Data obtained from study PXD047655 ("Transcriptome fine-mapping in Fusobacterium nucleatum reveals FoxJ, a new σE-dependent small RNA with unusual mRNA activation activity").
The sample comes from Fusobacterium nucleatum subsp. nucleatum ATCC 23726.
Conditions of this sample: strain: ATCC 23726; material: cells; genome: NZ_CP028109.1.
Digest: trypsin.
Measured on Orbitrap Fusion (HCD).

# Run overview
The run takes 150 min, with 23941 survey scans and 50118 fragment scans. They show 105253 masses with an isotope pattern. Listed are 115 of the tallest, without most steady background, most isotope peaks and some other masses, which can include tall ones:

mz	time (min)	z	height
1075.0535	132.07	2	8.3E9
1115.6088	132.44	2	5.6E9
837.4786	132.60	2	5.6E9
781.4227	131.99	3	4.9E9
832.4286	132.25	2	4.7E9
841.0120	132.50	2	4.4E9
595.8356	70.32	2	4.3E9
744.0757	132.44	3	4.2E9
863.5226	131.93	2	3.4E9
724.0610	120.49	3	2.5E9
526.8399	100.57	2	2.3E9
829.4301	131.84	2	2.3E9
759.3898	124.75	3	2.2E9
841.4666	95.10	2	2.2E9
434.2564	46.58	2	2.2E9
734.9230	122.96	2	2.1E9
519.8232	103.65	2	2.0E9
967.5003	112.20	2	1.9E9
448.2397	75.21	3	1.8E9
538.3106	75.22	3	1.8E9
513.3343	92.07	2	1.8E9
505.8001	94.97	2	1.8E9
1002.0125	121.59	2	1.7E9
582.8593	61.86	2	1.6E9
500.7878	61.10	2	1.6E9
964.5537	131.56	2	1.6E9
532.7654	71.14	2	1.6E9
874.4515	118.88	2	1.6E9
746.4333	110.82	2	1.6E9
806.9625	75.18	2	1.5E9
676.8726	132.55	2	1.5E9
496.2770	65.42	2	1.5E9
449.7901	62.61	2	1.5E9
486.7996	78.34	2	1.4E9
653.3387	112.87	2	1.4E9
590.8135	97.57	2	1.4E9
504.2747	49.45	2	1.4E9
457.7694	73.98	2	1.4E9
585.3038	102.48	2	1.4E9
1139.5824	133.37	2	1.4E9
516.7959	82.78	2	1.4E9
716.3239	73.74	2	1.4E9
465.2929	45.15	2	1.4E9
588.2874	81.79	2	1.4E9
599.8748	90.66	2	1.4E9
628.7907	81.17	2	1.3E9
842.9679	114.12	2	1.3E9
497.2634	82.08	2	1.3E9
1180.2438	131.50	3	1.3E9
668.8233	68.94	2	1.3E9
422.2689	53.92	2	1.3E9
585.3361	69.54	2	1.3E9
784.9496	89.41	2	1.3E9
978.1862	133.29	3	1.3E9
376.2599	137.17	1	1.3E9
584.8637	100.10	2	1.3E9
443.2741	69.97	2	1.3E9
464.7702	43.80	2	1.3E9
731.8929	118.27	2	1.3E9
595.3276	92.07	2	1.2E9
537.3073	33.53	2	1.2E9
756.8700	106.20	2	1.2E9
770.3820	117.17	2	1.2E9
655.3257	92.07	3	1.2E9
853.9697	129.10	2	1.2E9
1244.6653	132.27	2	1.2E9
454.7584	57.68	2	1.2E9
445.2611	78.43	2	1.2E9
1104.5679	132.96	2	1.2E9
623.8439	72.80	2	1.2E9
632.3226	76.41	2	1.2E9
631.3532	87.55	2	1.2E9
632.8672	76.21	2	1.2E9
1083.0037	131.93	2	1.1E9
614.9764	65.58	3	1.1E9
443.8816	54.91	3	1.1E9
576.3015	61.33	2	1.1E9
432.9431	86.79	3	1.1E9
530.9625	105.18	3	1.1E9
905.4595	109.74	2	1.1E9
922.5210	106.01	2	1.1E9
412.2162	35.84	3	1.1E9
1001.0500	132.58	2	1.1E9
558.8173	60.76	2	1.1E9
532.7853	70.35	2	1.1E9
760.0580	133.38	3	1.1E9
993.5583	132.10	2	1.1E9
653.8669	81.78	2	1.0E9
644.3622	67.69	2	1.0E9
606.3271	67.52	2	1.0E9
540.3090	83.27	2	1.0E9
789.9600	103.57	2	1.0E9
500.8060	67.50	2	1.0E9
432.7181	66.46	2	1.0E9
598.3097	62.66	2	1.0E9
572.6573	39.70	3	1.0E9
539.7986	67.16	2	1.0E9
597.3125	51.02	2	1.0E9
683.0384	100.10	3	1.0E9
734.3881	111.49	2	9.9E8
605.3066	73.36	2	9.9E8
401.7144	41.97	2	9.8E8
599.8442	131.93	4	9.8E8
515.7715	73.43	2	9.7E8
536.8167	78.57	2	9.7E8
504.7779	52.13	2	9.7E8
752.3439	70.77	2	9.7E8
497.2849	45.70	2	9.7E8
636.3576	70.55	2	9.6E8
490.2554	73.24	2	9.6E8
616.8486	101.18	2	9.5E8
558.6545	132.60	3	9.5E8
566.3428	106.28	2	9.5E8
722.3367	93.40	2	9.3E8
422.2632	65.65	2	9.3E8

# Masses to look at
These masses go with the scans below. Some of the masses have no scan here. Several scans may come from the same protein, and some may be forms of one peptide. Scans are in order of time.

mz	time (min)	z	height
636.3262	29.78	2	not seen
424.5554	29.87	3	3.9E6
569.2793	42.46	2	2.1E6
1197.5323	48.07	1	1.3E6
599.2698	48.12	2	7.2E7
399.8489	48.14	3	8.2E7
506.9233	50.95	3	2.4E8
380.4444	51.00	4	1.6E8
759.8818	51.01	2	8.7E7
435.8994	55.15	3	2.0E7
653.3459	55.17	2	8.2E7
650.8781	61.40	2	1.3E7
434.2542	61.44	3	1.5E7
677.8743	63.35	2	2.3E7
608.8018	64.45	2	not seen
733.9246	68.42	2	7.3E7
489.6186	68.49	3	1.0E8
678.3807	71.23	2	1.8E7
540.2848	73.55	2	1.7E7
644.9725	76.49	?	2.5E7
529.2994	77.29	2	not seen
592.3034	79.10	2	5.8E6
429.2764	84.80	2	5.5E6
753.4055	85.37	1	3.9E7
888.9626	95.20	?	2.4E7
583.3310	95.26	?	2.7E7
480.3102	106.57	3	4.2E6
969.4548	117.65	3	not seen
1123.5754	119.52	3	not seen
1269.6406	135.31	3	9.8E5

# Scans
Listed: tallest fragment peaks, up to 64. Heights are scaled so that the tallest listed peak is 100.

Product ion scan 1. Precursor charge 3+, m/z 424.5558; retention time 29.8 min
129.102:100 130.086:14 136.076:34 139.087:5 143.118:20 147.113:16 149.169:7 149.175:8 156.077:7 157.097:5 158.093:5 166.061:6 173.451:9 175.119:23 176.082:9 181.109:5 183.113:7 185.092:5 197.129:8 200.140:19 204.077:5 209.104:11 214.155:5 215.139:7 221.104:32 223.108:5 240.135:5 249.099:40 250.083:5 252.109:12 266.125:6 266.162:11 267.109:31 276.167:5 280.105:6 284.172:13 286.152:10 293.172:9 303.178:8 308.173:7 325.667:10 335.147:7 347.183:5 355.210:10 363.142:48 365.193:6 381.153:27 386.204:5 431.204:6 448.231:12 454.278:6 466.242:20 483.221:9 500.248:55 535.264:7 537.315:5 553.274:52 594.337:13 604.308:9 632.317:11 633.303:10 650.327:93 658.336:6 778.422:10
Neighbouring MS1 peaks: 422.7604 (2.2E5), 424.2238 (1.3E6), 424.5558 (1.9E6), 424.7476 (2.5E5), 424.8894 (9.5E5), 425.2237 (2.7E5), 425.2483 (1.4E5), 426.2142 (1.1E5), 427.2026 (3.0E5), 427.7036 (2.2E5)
Best hit: EHNIKPSYQR (prob. 0.99)
Protein: Transcriptional regulator, Fur family (fur, D5RF72)
Ions assigned: immonium Y = 136.076 | internal PS-CO = 157.097 | y1-NH3 = 158.093 | y1 = 175.119 | internal PS = 185.092 | b2-H2O = 249.099 | internal HN = 252.109 | b2 = 267.109 | y2-NH3 = 286.152 | y2 = 303.178 | y5^2 = 325.667 | b3-H2O = 363.142 | internal HNI = 365.193 | b3 = 381.153 | y3-H2O = 448.231 | y3 = 466.242 | y4-H2O = 535.264 | y4 = 553.274 | y5-H2O = 632.317 | y5-NH3 = 633.303 | y5 = 650.327 | y6 = 778.422

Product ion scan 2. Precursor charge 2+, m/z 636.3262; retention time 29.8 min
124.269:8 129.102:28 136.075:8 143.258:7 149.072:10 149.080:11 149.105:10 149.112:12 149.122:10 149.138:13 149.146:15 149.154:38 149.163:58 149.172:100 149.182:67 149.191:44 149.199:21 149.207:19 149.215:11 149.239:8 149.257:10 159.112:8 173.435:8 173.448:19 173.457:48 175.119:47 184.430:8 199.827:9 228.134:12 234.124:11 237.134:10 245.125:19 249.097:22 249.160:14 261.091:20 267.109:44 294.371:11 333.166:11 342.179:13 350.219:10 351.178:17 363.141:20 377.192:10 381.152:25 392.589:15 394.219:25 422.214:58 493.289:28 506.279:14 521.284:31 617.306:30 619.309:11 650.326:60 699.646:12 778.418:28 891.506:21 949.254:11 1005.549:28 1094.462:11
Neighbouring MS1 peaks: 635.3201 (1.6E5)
Same neutral mass as scan 1, at another charge and at about the same time. Shared peaks include scan 1's b2, b3, y1, y5 and y6.
Best hit: EHNIKPSYQR (prob. 0.99)
Protein: Transcriptional regulator, Fur family (fur, D5RF72)
Ions assigned: immonium Y = 136.075 | y1 = 175.119 | b2-H2O = 249.097 | b2 = 267.109 | b3-H2O = 363.141 | b3 = 381.152 | internal HNIK = 493.289 | y5 = 650.326 | y6 = 778.418 | y7 = 891.506 | y8 = 1005.549

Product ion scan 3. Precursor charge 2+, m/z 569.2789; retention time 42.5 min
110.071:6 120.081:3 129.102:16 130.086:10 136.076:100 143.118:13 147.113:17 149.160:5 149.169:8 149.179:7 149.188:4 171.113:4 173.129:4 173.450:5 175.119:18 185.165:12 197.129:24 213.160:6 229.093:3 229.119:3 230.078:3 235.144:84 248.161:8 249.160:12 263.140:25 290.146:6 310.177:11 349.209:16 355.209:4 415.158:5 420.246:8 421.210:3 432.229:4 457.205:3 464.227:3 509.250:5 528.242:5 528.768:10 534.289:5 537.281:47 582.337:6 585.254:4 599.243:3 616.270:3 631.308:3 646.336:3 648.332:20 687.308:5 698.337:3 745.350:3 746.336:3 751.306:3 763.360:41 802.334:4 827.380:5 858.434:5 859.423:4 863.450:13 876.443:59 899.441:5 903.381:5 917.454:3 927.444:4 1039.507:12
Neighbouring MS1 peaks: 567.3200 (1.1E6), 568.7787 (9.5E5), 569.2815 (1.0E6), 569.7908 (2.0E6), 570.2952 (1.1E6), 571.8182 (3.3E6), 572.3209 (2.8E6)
Best hit: no reliable match
Seems to contain ions of: VYLDNNATTK (2+), giving y1 = 147.113 | y2 = 248.161 | b2 = 263.140 | y3 = 349.209 | y4 = 420.246 | y5 = 534.289 | y6 = 648.332 | y7 = 763.360 | y8 = 876.443 | y9 = 1039.507

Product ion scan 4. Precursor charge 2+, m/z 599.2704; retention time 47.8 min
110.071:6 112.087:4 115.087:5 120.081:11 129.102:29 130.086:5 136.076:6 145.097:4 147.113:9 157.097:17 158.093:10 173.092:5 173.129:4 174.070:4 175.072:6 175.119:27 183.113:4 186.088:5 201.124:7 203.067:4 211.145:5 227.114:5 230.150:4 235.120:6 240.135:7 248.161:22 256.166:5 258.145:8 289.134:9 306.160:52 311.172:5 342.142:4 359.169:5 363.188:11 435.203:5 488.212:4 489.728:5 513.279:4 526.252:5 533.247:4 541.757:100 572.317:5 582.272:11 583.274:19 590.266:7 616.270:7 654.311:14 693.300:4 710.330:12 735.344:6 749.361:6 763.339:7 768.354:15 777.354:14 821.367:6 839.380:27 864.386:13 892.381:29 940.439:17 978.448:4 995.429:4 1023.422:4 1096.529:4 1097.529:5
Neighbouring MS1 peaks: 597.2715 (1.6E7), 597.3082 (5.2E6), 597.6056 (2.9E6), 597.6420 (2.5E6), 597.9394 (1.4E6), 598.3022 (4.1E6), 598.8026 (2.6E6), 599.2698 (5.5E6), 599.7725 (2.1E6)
Best hit: DSREQFEMR (prob. 0.99)
Protein: Small ribosomal subunit protein uS10 (rpsJ, Q8RIF4)
Ions assigned: immonium R-NH3 = 112.087 | immonium F = 120.081 | y1-NH3 = 158.093 | a2 = 175.072 | y1 = 175.119 | b2 = 203.067 | y2-NH3 = 289.134 | y2 = 306.160 | b3-NH3 = 342.142 | b3 = 359.169 | y3 = 435.203 | b4 = 488.212 | y7-NH3^2 = 489.728 | y8-NH3^2 = 533.247 | y8^2 = 541.757 | y4 = 582.272 | precursor-H2O^2 = 590.266 | b5 = 616.270 | y5-NH3 = 693.300 | y5 = 710.330 | a6 = 735.344 | b6 = 763.339 | y6-H2O = 821.367 | y6 = 839.380 | a7 = 864.386 | b7 = 892.381 | y7-NH3 = 978.448 | a8 = 995.429 | b8 = 1023.422
Apparently also in the isolation window: VGVTANAGYDTK (2+), giving y1 = 147.113 | b2 = 157.097 | y2 = 248.161 | b3 = 256.166 | y3 = 363.188 | y4 = 526.252 | y5 = 583.274 | y6 = 654.311 | y7 = 768.354 | y9 = 940.439 | y11 = 1096.529

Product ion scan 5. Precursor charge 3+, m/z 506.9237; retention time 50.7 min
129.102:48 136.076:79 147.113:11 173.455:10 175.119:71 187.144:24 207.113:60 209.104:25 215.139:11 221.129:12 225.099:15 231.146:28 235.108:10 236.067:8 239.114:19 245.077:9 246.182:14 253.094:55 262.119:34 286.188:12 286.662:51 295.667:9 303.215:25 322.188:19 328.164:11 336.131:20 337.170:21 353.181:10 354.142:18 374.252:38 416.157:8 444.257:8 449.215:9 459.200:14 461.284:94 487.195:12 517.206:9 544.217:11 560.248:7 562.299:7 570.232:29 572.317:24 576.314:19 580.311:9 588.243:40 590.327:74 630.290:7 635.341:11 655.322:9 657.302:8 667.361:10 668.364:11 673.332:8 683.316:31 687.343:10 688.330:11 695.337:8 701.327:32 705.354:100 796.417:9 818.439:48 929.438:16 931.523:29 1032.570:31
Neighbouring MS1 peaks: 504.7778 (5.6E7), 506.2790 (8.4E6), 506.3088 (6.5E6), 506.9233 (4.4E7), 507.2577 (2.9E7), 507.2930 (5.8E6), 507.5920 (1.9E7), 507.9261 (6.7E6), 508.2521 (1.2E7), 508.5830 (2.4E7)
Best hit: AYDHTLLDESAKR (prob. 0.99)
Protein: Small ribosomal subunit protein uS10 (rpsJ, Q8RIF4)
Ions assigned: immonium Y = 136.076 | y1 = 175.119 | internal TL-CO = 187.144 | a2 = 207.113 | internal TL = 215.139 | internal DH-CO = 225.099 | y4^2 = 231.146 | b2 = 235.108 | internal HT = 239.114 | internal DE = 245.077 | internal DH = 253.094 | y2-NH3 = 286.188 | y5-H2O^2 = 286.662 | y5^2 = 295.667 | y2 = 303.215 | internal DHT-H2O = 336.131 | y6^2 = 353.181 | internal DHT = 354.142 | y3 = 374.252 | internal YDH = 416.157 | y4-NH3 = 444.257 | a4 = 459.200 | y4 = 461.284 | b4 = 487.195 | internal YDHT = 517.206 | a5 = 560.248 | b5-H2O = 570.232 | y5-H2O = 572.317 | y10-H2O^2 = 576.314 | b5 = 588.243 | y5 = 590.327 | a6 = 673.332 | b6-H2O = 683.316 | y6-H2O = 687.343 | y6-NH3 = 688.330 | b6 = 701.327 | y6 = 705.354 | y7 = 818.439 | b8 = 929.438 | y8 = 931.523 | y9 = 1032.570

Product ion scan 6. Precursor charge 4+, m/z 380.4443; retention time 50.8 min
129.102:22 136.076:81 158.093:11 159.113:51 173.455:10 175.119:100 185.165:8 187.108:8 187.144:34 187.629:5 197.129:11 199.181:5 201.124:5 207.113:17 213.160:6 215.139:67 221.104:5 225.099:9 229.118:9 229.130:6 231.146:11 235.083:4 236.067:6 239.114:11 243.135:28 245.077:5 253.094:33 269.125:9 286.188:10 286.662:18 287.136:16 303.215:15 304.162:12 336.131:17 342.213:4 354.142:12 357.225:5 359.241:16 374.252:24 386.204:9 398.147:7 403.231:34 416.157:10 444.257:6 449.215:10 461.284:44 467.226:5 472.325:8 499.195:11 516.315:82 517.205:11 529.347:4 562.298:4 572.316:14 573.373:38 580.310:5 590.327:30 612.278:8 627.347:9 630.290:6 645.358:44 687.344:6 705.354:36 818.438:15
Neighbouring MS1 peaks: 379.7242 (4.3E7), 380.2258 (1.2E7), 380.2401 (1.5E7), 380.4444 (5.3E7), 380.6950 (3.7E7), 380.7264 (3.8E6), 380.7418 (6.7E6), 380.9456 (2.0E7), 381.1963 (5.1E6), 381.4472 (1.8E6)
The same neutral mass as scan 5, in a different charge state and at about the same time. The peaks in common include that scan's y1, y2, y3, y4, y4^2, y5, y6 and y7.
Best hit: AYDHTLLDESAKR (prob. 0.99)
Protein: Small ribosomal subunit protein uS10 (rpsJ, Q8RIF4)
Ions assigned: immonium Y = 136.076 | y1-NH3 = 158.093 | y1 = 175.119 | y3^2 = 187.629 | a2 = 207.113 | y4^2 = 231.146 | y2-NH3 = 286.188 | y5-H2O^2 = 286.662 | y2 = 303.215 | internal DHT-H2O = 336.131 | internal DHT = 354.142 | y3-NH3 = 357.225 | y3 = 374.252 | internal YDH = 416.157 | y4-NH3 = 444.257 | y4 = 461.284 | internal DHTL = 467.226 | internal YDHT = 517.205 | y5-H2O = 572.316 | y5 = 590.327 | y6-H2O = 687.344 | y6 = 705.354 | y7 = 818.438

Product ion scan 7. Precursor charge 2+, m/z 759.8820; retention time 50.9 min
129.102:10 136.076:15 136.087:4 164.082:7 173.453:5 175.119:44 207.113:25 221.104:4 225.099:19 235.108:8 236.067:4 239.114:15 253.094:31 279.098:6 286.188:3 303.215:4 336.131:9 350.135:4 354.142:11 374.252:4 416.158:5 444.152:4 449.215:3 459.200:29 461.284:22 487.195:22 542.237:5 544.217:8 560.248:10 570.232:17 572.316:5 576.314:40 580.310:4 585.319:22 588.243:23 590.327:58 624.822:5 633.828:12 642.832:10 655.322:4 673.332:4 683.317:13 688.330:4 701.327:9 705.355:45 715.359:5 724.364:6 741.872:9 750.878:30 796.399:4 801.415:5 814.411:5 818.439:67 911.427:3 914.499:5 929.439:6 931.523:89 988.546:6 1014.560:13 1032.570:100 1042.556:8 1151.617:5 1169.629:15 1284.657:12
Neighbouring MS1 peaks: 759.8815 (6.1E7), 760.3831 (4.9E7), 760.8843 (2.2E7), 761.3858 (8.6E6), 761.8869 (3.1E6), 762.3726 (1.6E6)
Same neutral mass as scan 5, at another charge and at about the same time. The peaks in common include scan 5's y2, y3, y4, y5, y6, y7, y8 and y9.
Best hit: AYDHTLLDESAKR (prob. 0.99)
Protein: Small ribosomal subunit protein uS10 (rpsJ, Q8RIF4)
Ions assigned: immonium Y = 136.076 | y1 = 175.119 | a2 = 207.113 | internal HT-H2O = 221.104 | internal DH-CO = 225.099 | b2 = 235.108 | internal HT = 239.114 | internal DH = 253.094 | internal YD = 279.098 | y2-NH3 = 286.188 | y2 = 303.215 | internal DHT-H2O = 336.131 | b3 = 350.135 | internal DHT = 354.142 | y3 = 374.252 | internal YDH = 416.158 | a4 = 459.200 | y4 = 461.284 | b4 = 487.195 | a5 = 560.248 | b5-H2O = 570.232 | y5-H2O = 572.316 | y10-H2O^2 = 576.314 | y10^2 = 585.319 | b5 = 588.243 | y5 = 590.327 | y11-H2O^2 = 633.828 | y11^2 = 642.832 | a6 = 673.332 | b6-H2O = 683.317 | y6-NH3 = 688.330 | b6 = 701.327 | y6 = 705.355 | y12-H2O^2 = 715.359 | y12^2 = 724.364 | precursor-H2O^2 = 750.878 | b7-H2O = 796.399 | y7-NH3 = 801.415 | b7 = 814.411 | y7 = 818.439 | b8-H2O = 911.427 | y8-NH3 = 914.499 | b8 = 929.439 | y8 = 931.523 | y9-H2O = 1014.560 | y9 = 1032.570 | y10-H2O = 1151.617 | y10 = 1169.629 | y11 = 1284.657

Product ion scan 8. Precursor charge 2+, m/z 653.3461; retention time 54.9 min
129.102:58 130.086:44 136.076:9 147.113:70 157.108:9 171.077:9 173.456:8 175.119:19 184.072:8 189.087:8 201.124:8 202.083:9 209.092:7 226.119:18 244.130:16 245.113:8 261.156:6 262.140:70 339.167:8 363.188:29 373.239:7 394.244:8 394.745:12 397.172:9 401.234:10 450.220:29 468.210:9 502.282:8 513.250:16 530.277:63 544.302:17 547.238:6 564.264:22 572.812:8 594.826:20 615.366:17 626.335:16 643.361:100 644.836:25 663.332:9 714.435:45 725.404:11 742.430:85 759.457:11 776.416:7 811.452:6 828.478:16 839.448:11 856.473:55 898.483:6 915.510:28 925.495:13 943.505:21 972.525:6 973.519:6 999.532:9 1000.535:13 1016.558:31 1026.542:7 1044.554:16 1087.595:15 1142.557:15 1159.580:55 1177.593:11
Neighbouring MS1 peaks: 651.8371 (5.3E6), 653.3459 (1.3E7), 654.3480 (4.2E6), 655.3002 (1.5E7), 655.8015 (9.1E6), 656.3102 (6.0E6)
Best hit: RMIELVNSTDK (prob. 0.99)
Protein: Small ribosomal subunit protein uS10 (rpsJ, Q8RIF4)
Ions assigned: y1-H2O = 129.102 | y1-NH3 = 130.086 | y1 = 147.113 | internal ST-H2O = 171.077 | internal NS-H2O = 184.072 | internal ST = 189.087 | internal NS = 202.083 | y2-H2O = 244.130 | y2-NH3 = 245.113 | y2 = 262.140 | y3 = 363.188 | a3 = 373.239 | b3 = 401.234 | y4 = 450.220 | a4 = 502.282 | b4-NH3 = 513.250 | b4 = 530.277 | y5-NH3 = 547.238 | y5 = 564.264 | a5 = 615.366 | b5-NH3 = 626.335 | b5 = 643.361 | precursor-NH3^2 = 644.836 | y6 = 663.332 | a6 = 714.435 | b6-NH3 = 725.404 | b6 = 742.430 | y7 = 776.416 | a7 = 828.478 | b7-NH3 = 839.448 | b7 = 856.473 | a8 = 915.510 | b8-H2O = 925.495 | b8 = 943.505 | y9-H2O = 1000.535 | a9 = 1016.558 | b9-H2O = 1026.542 | b9 = 1044.554 | b10-NH3 = 1142.557 | b10 = 1159.580

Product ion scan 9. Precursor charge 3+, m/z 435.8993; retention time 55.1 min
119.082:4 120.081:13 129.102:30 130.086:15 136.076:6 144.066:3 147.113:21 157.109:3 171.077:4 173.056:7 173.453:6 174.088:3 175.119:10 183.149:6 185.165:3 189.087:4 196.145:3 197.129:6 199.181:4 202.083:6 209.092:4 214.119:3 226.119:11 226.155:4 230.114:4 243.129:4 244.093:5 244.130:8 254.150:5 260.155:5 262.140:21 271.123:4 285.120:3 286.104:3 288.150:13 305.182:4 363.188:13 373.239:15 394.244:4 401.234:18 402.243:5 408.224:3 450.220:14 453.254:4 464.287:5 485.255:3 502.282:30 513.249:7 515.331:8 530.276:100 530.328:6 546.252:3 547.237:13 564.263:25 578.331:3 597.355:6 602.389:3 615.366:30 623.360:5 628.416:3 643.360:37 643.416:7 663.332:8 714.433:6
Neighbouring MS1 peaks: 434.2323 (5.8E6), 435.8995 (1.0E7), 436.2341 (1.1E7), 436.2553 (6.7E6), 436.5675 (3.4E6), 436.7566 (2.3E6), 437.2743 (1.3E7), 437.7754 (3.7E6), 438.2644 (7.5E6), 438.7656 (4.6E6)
The same neutral mass as scan 8, at another charge and at about the same time. Shared peaks include that scan's b4, b5, y1, y2, y3, y4, y5 and y6.
Best hit: RMIELVNSTDK (prob. 0.99)
Protein: Small ribosomal subunit protein uS10 (rpsJ, Q8RIF4)
Ions assigned: y1-H2O = 129.102 | y1-NH3 = 130.086 | y1 = 147.113 | internal ST-H2O = 171.077 | internal NS-CO = 174.088 | internal ST = 189.087 | internal NS = 202.083 | internal VN = 214.119 | y2-H2O = 244.130 | a2 = 260.155 | y2 = 262.140 | b2-NH3 = 271.123 | b2 = 288.150 | y3 = 363.188 | a3 = 373.239 | b3 = 401.234 | y4 = 450.220 | a4 = 502.282 | b4-NH3 = 513.249 | b4 = 530.276 | y5-H2O = 546.252 | y5-NH3 = 547.237 | y5 = 564.263 | a5 = 615.366 | b5 = 643.360 | y6 = 663.332

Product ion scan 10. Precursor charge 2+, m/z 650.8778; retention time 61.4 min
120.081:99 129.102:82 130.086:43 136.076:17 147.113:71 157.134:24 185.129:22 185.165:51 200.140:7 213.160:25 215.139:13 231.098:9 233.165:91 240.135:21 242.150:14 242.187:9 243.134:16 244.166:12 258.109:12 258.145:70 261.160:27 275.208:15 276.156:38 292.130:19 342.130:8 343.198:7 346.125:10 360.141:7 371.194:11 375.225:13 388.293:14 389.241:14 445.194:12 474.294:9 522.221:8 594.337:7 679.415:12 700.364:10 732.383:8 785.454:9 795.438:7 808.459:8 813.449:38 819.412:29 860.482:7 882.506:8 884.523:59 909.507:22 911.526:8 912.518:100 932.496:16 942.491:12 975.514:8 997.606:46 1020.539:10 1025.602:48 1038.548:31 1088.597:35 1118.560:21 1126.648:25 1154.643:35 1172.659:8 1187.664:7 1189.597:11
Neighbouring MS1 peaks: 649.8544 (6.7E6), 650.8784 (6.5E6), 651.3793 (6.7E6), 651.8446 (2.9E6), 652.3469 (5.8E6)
Best hit: LVLDRESVIEK (prob. 0.99)
Protein: ABC transporter, ATP-binding protein (HMPREF0397_1694, D5REQ9)
Ions assigned: y1-H2O = 129.102 | y1-NH3 = 130.086 | y1 = 147.113 | a2 = 185.165 | b2 = 213.160 | y2-H2O = 258.145 | y2 = 276.156 | y3 = 389.241 | y10^2 = 594.337 | a7 = 785.454 | b7-H2O = 795.438 | b7 = 813.449 | y7 = 860.482 | a8 = 884.523 | b8 = 912.518 | y8 = 975.514 | a9 = 997.606 | b9 = 1025.602 | y9 = 1088.597 | a10 = 1126.648 | b10 = 1154.643 | y10 = 1187.664
Apparently also in the isolation window: IAGEISEEVVEK (2+), giving b2 = 185.129 | b3 = 242.150 | b4 = 371.194 | y3 = 375.225 | y4 = 474.294 | y6 = 732.383 | y7 = 819.412 | y8 = 932.496 | y10 = 1118.560 | y11 = 1189.597

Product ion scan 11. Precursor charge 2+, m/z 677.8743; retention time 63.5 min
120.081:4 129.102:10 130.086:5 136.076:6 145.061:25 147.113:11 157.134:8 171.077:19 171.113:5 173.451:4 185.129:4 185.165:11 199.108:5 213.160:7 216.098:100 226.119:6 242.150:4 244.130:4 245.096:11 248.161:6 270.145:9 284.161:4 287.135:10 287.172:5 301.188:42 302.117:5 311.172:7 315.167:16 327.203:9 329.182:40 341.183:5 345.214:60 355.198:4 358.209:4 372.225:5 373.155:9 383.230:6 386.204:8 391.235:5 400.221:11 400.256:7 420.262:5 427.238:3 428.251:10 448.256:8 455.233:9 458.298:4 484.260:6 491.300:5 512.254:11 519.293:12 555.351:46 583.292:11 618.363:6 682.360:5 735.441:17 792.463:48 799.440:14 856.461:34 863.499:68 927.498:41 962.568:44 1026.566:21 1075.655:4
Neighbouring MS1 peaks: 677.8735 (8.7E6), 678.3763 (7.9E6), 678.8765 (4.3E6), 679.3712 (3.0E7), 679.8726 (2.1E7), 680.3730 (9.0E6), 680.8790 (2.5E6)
Best hit: SGAIVAGPM[Oxidation]PLPTK (prob. 0.99)
Protein: Small ribosomal subunit protein uS10 (rpsJ, Q8RIF4)
Ions assigned: y1-H2O = 129.102 | y1-NH3 = 130.086 | b2 = 145.061 | y1 = 147.113 | internal AI-CO = 157.134 | internal VA = 171.113 | internal AI = 185.129 | internal IV-CO = 185.165 | internal PT = 199.108 | internal IV = 213.160 | b3 = 216.098 | internal AGP = 226.119 | internal GAI = 242.150 | internal PM[Oxidation] = 245.096 | y2 = 248.161 | a4 = 301.188 | internal GPM[Oxidation] = 302.117 | b4-H2O = 311.172 | y3-H2O = 327.203 | b4 = 329.182 | y3 = 345.214 | internal AGPM[Oxidation] = 373.155 | y7^2 = 400.221 | a5 = 400.256 | b5 = 428.251 | internal PM[Oxidation]PL = 455.233 | y4 = 458.298 | y5 = 555.351 | y7-CH4SO = 735.441 | y8-CH4SO = 792.463 | y7 = 799.440 | y8 = 856.461 | y9-CH4SO = 863.499 | y9 = 927.498 | y10-CH4SO = 962.568 | y10 = 1026.566 | y11-CH4SO = 1075.655

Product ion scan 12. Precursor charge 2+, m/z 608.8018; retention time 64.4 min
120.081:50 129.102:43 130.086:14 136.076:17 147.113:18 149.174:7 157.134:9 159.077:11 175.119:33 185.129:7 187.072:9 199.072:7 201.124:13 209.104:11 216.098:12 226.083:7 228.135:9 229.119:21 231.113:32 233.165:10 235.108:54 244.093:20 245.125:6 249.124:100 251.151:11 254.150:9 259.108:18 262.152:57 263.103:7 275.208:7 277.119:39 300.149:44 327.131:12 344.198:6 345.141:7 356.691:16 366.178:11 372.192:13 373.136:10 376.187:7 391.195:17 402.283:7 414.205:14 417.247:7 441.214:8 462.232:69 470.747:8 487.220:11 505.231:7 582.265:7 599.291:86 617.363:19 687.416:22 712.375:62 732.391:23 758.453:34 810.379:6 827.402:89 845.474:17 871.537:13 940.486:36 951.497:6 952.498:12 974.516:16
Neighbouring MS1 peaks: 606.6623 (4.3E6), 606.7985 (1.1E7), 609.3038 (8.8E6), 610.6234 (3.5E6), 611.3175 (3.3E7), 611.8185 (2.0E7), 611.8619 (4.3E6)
Best hit: EFIDLHAESR (prob. 0.99)
Protein: ABC transporter, ATP-binding protein (HMPREF0397_1694, D5REQ9)
Ions assigned: immonium F = 120.081 | y1 = 175.119 | internal ID-CO = 201.124 | internal HA = 209.104 | internal ID = 229.119 | y2-NH3 = 245.125 | a2 = 249.124 | internal LH = 251.151 | b2-H2O = 259.108 | y2 = 262.152 | b2 = 277.119 | y5^2 = 300.149 | y6^2 = 356.691 | internal DLH = 366.178 | b3-H2O = 372.192 | internal FID = 376.187 | y3 = 391.195 | y7^2 = 414.205 | y4 = 462.232 | y8^2 = 470.747 | b4-H2O = 487.220 | b4 = 505.231 | y5-NH3 = 582.265 | y5 = 599.291 | y6 = 712.375 | y7-NH3 = 810.379 | y7 = 827.402 | y8 = 940.486

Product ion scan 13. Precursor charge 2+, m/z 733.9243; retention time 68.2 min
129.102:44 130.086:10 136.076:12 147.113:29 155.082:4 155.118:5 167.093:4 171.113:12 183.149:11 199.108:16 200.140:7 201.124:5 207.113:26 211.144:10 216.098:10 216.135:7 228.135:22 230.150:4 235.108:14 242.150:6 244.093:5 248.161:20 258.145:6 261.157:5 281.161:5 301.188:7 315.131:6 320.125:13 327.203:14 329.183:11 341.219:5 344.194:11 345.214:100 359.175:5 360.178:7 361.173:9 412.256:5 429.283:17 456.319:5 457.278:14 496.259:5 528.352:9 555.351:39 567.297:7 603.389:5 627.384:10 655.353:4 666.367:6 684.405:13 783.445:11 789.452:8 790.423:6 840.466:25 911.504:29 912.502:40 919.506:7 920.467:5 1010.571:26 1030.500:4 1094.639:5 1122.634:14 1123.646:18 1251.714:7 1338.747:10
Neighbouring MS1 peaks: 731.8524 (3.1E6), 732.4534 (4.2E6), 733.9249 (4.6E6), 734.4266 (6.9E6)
Compared with scan 11, the neutral mass is about 112.10 Da heavier. Recurring here: that scan's y1, y2, y3 and y5.
Best hit: KSGAIVAGPMPLPTK (prob. 0.99)
Protein: Small ribosomal subunit protein uS10 (rpsJ, Q8RIF4)
Ions assigned: y1-H2O = 129.102 | y1-NH3 = 130.086 | y1 = 147.113 | internal GP = 155.082 | internal VA = 171.113 | internal PL-CO = 183.149 | b2-NH3 = 199.108 | internal PL = 211.144 | internal SGA = 216.098 | b2 = 216.135 | internal VAG = 228.135 | y2-H2O = 230.150 | internal GAI = 242.150 | y2 = 248.161 | y3-H2O = 327.203 | internal SGAI = 329.183 | internal GAIV = 341.219 | b4 = 344.194 | y3 = 345.214 | a5 = 429.283 | b5 = 457.278 | y5 = 555.351 | b7 = 627.384 | b8 = 684.405 | y7 = 783.445 | y8 = 840.466 | y9 = 911.504 | b10 = 912.502 | y10 = 1010.571 | a12 = 1094.639 | b12 = 1122.634 | b12 13C = 1123.646 | y13 = 1251.714 | y14 = 1338.747

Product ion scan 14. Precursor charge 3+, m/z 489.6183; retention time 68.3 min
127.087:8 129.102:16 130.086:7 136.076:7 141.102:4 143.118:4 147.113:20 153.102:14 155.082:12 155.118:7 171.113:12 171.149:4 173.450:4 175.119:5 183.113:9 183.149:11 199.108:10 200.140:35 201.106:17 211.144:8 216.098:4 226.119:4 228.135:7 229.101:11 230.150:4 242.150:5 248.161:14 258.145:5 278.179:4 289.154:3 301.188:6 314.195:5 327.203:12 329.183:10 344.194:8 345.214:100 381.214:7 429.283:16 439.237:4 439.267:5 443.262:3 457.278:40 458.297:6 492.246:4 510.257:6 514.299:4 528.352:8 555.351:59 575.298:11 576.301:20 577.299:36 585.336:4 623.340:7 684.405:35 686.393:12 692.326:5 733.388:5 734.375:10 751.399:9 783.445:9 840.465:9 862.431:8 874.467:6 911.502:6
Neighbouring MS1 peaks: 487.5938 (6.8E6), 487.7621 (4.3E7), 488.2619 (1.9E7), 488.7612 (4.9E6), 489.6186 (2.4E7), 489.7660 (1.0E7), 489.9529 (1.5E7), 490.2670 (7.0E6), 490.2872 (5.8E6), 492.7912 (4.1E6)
Same neutral mass as scan 13, in a different charge state and at about the same time. Shared peaks include that scan's b8, y1, y2, y3, y5, y7, y8 and y9.
Best hit: KSGAIVAGPMPLPTK (prob. 0.99)
Protein: Small ribosomal subunit protein uS10 (rpsJ, Q8RIF4)
Ions assigned: internal GP-CO = 127.087 | y1-H2O = 129.102 | y1-NH3 = 130.086 | internal VA-CO = 143.118 | y1 = 147.113 | internal GP = 155.082 | internal VA = 171.113 | internal PL-CO = 183.149 | b2-NH3 = 199.108 | internal PM-CO = 201.106 | internal PL = 211.144 | internal SGA = 216.098 | internal AGP = 226.119 | internal VAG = 228.135 | internal PM = 229.101 | y2-H2O = 230.150 | internal GAI = 242.150 | y2 = 248.161 | y5^2 = 278.179 | b7^2 = 314.195 | y3-H2O = 327.203 | internal SGAI = 329.183 | b4 = 344.194 | y3 = 345.214 | a5 = 429.283 | internal PMPL = 439.237 | b5-H2O = 439.267 | b5 = 457.278 | y4 = 458.297 | y5 = 555.351 | b8 = 684.405 | y6 = 686.393 | y7 = 783.445 | y8 = 840.465 | y9 = 911.502

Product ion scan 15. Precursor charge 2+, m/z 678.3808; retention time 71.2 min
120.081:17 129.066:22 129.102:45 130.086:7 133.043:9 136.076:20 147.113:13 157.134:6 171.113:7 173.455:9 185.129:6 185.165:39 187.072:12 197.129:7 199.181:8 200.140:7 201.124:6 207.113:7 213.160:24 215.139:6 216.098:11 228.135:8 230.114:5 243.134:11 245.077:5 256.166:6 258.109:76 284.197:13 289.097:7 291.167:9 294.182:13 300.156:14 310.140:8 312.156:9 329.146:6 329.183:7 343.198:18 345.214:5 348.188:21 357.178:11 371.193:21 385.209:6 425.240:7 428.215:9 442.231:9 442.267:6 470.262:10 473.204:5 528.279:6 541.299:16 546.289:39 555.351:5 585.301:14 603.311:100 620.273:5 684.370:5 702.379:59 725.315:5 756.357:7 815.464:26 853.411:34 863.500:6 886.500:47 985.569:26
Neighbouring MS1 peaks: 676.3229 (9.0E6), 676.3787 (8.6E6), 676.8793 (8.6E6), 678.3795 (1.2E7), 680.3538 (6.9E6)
Best hit: AGEIVAIVGPTGSGK (prob. 0.99)
Protein: ABC transporter, ATP-binding protein (HMPREF0397_1694, D5REQ9)
Ions assigned: b2 = 129.066 | y1-H2O = 129.102 | y1-NH3 = 130.086 | y1 = 147.113 | internal AI-CO = 157.134 | internal VA = 171.113 | internal AI = 185.129 | internal IV-CO = 185.165 | internal GE = 187.072 | internal IV = 213.160 | internal EI-CO = 215.139 | a3 = 230.114 | internal EI = 243.134 | b3 = 258.109 | internal IVA = 284.197 | y3 = 291.167 | internal GEI = 300.156 | a4 = 343.198 | y4 = 348.188 | b4 = 371.193 | a5 = 442.267 | b5 = 470.262 | y6-H2O = 528.279 | b6 = 541.299 | y6 = 546.289 | y7-H2O = 585.301 | y7 = 603.311 | y8-H2O = 684.370 | y8 = 702.379 | y9 = 815.464 | y10 = 886.500 | y11 = 985.569

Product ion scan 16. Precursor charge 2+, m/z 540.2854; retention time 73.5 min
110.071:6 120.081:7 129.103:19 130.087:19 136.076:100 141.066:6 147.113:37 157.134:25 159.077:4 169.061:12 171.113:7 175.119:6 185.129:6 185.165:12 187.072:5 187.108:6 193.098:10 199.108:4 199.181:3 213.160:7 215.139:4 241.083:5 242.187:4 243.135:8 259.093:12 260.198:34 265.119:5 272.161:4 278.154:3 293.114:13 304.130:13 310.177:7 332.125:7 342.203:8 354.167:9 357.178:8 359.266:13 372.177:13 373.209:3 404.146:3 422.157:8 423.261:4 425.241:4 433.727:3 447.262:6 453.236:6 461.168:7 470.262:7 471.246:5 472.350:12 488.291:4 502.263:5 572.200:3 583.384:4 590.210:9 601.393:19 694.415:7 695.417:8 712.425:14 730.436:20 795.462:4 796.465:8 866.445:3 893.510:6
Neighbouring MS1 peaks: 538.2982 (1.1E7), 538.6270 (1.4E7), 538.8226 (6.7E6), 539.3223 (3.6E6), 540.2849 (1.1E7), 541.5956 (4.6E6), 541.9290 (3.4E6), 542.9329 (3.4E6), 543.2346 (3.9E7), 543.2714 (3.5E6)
Best hit: EGYEELVIK (prob. 0.99)
Protein: ABC transporter, ATP-binding protein (HMPREF0397_1694, D5REQ9)
Ions assigned: y1-H2O = 129.103 | y1-NH3 = 130.087 | immonium Y = 136.076 | y1 = 147.113 | a2 = 159.077 | b2-H2O = 169.061 | internal LV-CO = 185.165 | b2 = 187.072 | internal LV = 213.160 | internal EL-CO = 215.139 | internal EE-H2O = 241.083 | y2-H2O = 242.187 | internal EL = 243.135 | internal EE = 259.093 | y2 = 260.198 | internal YE-CO = 265.119 | internal YE = 293.114 | b3-H2O = 332.125 | internal ELV = 342.203 | internal EEL-H2O = 354.167 | y3 = 359.266 | internal EEL = 372.177 | internal YEE-H2O = 404.146 | internal YEE = 422.157 | b4-H2O = 461.168 | internal EELV = 471.246 | y4 = 472.350 | y5-H2O = 583.384 | b5-H2O = 590.210 | y5 = 601.393 | y6-H2O = 712.425 | y6 = 730.436
Apparently also in the isolation window: ALPTSAIIYK (2+), giving b2 = 185.129 | y2 = 310.177 | y3 = 423.261 | b5 = 470.262 | y6 = 694.415 | y7 = 795.462

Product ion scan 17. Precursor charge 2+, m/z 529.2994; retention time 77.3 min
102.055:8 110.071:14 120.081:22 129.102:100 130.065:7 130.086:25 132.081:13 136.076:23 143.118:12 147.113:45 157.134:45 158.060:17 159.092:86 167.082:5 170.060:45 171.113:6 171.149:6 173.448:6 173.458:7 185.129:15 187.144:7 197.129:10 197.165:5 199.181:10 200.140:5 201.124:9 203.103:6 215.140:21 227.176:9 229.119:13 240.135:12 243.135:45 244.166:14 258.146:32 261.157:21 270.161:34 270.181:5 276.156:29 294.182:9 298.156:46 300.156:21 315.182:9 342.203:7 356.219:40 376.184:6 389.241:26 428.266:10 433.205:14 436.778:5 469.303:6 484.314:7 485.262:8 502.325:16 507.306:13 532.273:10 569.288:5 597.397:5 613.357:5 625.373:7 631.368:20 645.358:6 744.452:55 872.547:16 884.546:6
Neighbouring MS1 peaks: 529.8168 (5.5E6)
Best hit: ALDLLVGN[Deamidated]NK (prob. 0.90); or ALDLLVGNN[Deamidated]K (prob. 0.10)
Protein: ABC transporter, ATP-binding protein (HMPREF0397_1694, D5REQ9)
Ions assigned (top candidate): y1-H2O = 129.102 | y1-NH3 = 130.086 | y1 = 147.113 | a2 = 157.134 | b2 = 185.129 | y2 = 261.157 | b3 = 300.156 | y3 = 376.184 | y4 = 433.205 | y5 = 532.273 | y6 = 645.358

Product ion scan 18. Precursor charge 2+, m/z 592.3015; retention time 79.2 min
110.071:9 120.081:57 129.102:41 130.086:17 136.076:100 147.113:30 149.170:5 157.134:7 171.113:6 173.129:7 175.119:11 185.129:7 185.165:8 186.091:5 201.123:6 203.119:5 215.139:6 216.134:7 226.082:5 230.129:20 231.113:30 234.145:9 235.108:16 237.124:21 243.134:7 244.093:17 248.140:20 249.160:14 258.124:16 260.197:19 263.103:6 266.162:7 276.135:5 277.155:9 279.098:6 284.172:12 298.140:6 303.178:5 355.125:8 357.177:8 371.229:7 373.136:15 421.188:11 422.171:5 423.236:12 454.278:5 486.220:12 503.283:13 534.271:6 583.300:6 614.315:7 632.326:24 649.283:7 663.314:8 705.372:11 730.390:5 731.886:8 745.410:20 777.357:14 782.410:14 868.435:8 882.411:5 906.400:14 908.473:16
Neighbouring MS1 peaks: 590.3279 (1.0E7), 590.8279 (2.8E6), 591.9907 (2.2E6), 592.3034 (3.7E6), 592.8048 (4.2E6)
Best hit: QFYLENEIK (prob. 0.99)
Protein: Response regulator receiver domain protein (HMPREF0397_0441, D5RB56)
Ions assigned: immonium F = 120.081 | y1-H2O = 129.102 | y1-NH3 = 130.086 | immonium Y = 136.076 | y1 = 147.113 | internal LE-CO = 215.139 | internal EN-H2O = 226.082 | internal LE = 243.134 | internal EN = 244.093 | a2 = 248.140 | internal YL-CO = 249.160 | b2-H2O = 258.124 | y2 = 260.197 | b2 = 276.135 | internal YL = 277.155 | internal ENE-H2O = 355.125 | internal LEN = 357.177 | y3-H2O = 371.229 | internal ENE = 373.136 | b3-H2O = 421.188 | b3-NH3 = 422.171 | internal LENE = 486.220 | y4 = 503.283 | b4-H2O = 534.271 | precursor-H2O^2 = 583.300 | y5-H2O = 614.315 | y5 = 632.326 | b5-H2O = 663.314 | y6 = 745.410 | b6-H2O = 777.357 | b7-H2O = 906.400 | y7 = 908.473

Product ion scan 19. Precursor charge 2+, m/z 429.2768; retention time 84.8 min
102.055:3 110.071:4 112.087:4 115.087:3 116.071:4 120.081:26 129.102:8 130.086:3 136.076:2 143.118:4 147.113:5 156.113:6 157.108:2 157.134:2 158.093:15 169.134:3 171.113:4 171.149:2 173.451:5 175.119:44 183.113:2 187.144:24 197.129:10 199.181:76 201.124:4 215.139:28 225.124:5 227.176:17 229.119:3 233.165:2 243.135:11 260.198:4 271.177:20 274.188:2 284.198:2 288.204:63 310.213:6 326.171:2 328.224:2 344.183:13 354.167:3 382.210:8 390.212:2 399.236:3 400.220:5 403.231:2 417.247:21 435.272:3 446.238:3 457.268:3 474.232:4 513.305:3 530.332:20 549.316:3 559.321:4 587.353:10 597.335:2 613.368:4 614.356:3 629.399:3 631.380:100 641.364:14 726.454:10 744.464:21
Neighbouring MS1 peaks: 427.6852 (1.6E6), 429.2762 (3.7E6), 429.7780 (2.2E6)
Best hit: LLTLELR (prob. 0.99)
Protein: Response regulator receiver domain protein (HMPREF0397_0441, D5RB56)
Ions assigned: immonium E = 102.055 | immonium R-NH3 = 112.087 | y1-H2O = 157.108 | y1-NH3 = 158.093 | y1 = 175.119 | internal LT-CO = 187.144 | internal LT-H2O = 197.129 | a2 = 199.181 | internal LT = 215.139 | internal LE-H2O = 225.124 | b2 = 227.176 | internal LE = 243.135 | y2-NH3 = 271.177 | y2 = 288.204 | b3-H2O = 310.213 | internal TLE-H2O = 326.171 | b3 = 328.224 | internal TLE = 344.183 | y3-H2O = 399.236 | y3-NH3 = 400.220 | y3 = 417.247 | internal LTLE = 457.268 | y4-NH3 = 513.305 | y4 = 530.332 | y5-H2O = 613.368 | y5-NH3 = 614.356 | y5 = 631.380 | y6-H2O = 726.454 | y6 = 744.464

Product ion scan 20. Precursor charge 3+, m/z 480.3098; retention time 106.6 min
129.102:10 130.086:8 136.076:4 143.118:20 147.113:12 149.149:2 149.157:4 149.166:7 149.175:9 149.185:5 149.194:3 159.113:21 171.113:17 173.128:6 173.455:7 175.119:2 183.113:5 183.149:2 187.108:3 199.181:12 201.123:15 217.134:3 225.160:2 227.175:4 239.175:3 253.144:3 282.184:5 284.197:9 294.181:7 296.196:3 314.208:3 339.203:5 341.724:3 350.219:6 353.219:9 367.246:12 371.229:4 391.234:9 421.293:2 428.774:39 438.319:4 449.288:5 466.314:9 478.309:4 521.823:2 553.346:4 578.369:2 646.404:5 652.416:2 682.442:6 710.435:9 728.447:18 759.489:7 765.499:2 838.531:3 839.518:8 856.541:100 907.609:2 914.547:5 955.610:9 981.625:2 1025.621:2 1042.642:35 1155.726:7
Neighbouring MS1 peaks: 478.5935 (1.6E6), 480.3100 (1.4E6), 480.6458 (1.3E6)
Best hit: LGIISVPLRVPFK (prob. 0.99)
Protein: Dipeptide epimerase (catB, D5RB80)
Ions assigned: y1-H2O = 129.102 | y1-NH3 = 130.086 | a2 = 143.118 | y1 = 147.113 | internal SV-CO = 159.113 | b2 = 171.113 | internal IS-CO = 173.128 | internal IS-H2O = 183.113 | internal SV = 187.108 | internal II-CO = 199.181 | internal IS = 201.123 | internal II = 227.175 | b3 = 284.197 | y2 = 294.181 | internal IIS-H2O = 296.196 | internal IIS = 314.208 | internal PLR = 367.246 | internal GIIS = 371.229 | y3 = 391.234 | y7^2 = 428.774 | b9-H2O^2 = 466.314 | y8^2 = 478.309 | y9^2 = 521.823 | y10^2 = 578.369 | y5 = 646.404 | internal PLRVPF = 710.435 | y6 = 759.489 | y7-NH3 = 839.518 | y7 = 856.541 | y8 = 955.610 | y9-NH3 = 1025.621 | y9 = 1042.642 | y10 = 1155.726

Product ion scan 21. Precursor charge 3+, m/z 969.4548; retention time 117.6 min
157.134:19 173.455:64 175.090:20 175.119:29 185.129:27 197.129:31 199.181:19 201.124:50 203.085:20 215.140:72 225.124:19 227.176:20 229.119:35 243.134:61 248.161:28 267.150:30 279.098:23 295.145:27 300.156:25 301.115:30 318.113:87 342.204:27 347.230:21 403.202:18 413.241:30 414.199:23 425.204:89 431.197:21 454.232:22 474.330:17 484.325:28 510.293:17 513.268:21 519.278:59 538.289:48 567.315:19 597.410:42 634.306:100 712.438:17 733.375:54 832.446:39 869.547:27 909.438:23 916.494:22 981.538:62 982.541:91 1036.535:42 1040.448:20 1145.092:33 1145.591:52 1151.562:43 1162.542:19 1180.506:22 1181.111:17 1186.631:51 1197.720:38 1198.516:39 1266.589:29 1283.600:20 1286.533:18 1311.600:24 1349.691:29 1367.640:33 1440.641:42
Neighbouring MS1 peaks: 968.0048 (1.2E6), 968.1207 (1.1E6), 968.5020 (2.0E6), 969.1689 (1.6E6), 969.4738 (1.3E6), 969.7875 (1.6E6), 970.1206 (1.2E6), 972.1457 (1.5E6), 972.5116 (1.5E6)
Best hit: not identified

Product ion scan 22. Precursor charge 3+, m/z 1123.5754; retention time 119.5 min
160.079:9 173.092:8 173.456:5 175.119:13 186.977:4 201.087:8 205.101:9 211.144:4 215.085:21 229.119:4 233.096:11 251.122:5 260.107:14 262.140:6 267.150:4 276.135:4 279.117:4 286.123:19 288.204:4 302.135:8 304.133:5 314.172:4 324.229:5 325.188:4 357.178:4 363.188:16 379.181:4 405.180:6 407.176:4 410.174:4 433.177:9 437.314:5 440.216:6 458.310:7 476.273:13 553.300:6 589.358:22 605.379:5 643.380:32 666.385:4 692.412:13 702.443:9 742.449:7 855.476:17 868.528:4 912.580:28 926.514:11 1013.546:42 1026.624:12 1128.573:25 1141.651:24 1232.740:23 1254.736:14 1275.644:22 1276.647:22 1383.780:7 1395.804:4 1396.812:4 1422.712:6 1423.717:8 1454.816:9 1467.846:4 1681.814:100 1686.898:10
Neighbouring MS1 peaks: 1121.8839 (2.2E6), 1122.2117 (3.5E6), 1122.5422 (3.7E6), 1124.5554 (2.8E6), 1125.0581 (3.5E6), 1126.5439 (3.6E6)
Best hit: not identified

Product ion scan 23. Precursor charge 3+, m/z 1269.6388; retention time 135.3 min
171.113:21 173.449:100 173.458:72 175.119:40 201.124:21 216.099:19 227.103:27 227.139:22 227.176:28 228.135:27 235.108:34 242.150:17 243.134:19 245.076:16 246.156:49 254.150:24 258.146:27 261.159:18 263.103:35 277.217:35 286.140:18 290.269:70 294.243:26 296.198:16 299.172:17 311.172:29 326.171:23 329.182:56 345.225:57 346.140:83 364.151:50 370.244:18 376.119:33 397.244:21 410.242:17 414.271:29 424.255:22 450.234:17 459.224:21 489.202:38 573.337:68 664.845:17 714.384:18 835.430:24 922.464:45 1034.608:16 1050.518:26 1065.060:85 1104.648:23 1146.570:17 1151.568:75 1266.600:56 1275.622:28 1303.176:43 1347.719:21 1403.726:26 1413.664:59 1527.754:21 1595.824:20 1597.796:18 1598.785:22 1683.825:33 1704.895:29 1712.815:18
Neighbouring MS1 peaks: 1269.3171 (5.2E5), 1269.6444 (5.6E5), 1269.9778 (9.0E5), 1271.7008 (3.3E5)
Best hit: no peptide assigned
Seems to contain ions of: ASLGLGGITSQLVSLHEEGLMDALFDTQSFDLDAVR (3+), giving y1 = 175.119 | b4 = 329.182 | y3 = 345.225 | y5 = 573.337 | y7 = 835.430 | y8 = 922.464 | y9 = 1050.518 | y10 = 1151.568 | y11 = 1266.600 | y12 = 1413.664 | y14 = 1597.796 | y15 = 1712.815

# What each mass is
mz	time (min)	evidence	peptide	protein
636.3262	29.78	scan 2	EHNIKPSYQR	fur
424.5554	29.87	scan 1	EHNIKPSYQR	fur
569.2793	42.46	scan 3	unassigned	-
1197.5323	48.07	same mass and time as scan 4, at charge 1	DSREQFEMR	rpsJ
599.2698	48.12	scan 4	DSREQFEMR	rpsJ
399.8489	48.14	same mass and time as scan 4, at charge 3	DSREQFEMR	rpsJ
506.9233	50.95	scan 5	AYDHTLLDESAKR	rpsJ
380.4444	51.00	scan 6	AYDHTLLDESAKR	rpsJ
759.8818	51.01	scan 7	AYDHTLLDESAKR	rpsJ
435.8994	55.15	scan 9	RMIELVNSTDK	rpsJ
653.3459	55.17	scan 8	RMIELVNSTDK	rpsJ
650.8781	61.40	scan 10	LVLDRESVIEK	ABC transporter, ATP-binding protein (D5REQ9)
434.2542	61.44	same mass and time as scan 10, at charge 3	LVLDRESVIEK	ABC transporter, ATP-binding protein (D5REQ9)
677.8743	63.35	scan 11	SGAIVAGPM[Oxidation]PLPTK	rpsJ
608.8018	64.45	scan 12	EFIDLHAESR	ABC transporter, ATP-binding protein (D5REQ9)
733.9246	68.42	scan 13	KSGAIVAGPMPLPTK	rpsJ
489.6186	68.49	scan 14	KSGAIVAGPMPLPTK	rpsJ
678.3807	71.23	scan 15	AGEIVAIVGPTGSGK	ABC transporter, ATP-binding protein (D5REQ9)
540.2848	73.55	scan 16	EGYEELVIK	ABC transporter, ATP-binding protein (D5REQ9)
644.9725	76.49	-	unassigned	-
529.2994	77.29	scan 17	ALDLLVGN[Deamidated]NK (site uncertain)	ABC transporter, ATP-binding protein (D5REQ9)
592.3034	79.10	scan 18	QFYLENEIK	Response regulator receiver domain protein (D5RB56)
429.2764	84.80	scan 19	LLTLELR	Response regulator receiver domain protein (D5RB56)
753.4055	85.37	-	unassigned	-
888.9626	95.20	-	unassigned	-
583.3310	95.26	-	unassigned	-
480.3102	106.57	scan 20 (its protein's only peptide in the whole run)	LGIISVPLRVPFK	catB (rests on one peptide)
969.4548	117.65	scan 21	unassigned	-
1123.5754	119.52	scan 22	unassigned	-
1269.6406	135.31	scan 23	unassigned	-

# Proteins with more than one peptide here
- Scans 4, 5, 6, 7, 8, 9, 11, 13 and 14: 5 peptides of Small ribosomal subunit protein uS10 (rpsJ, Q8RIF4). These scans cover residues 12-24, 31-45, 60-68 and 72-82 of its 103 residues.
- Scans 10, 12, 15, 16 and 17: 5 peptides of ABC transporter, ATP-binding protein (HMPREF0397_1694, D5REQ9). These scans cover residues 42-65, 123-143 and 202-211 of its 283 residues.
- Scans 18 and 19: 2 peptides of Response regulator receiver domain protein (HMPREF0397_0441, D5RB56). These scans cover residues 25-31 and 135-143 of its 233 residues.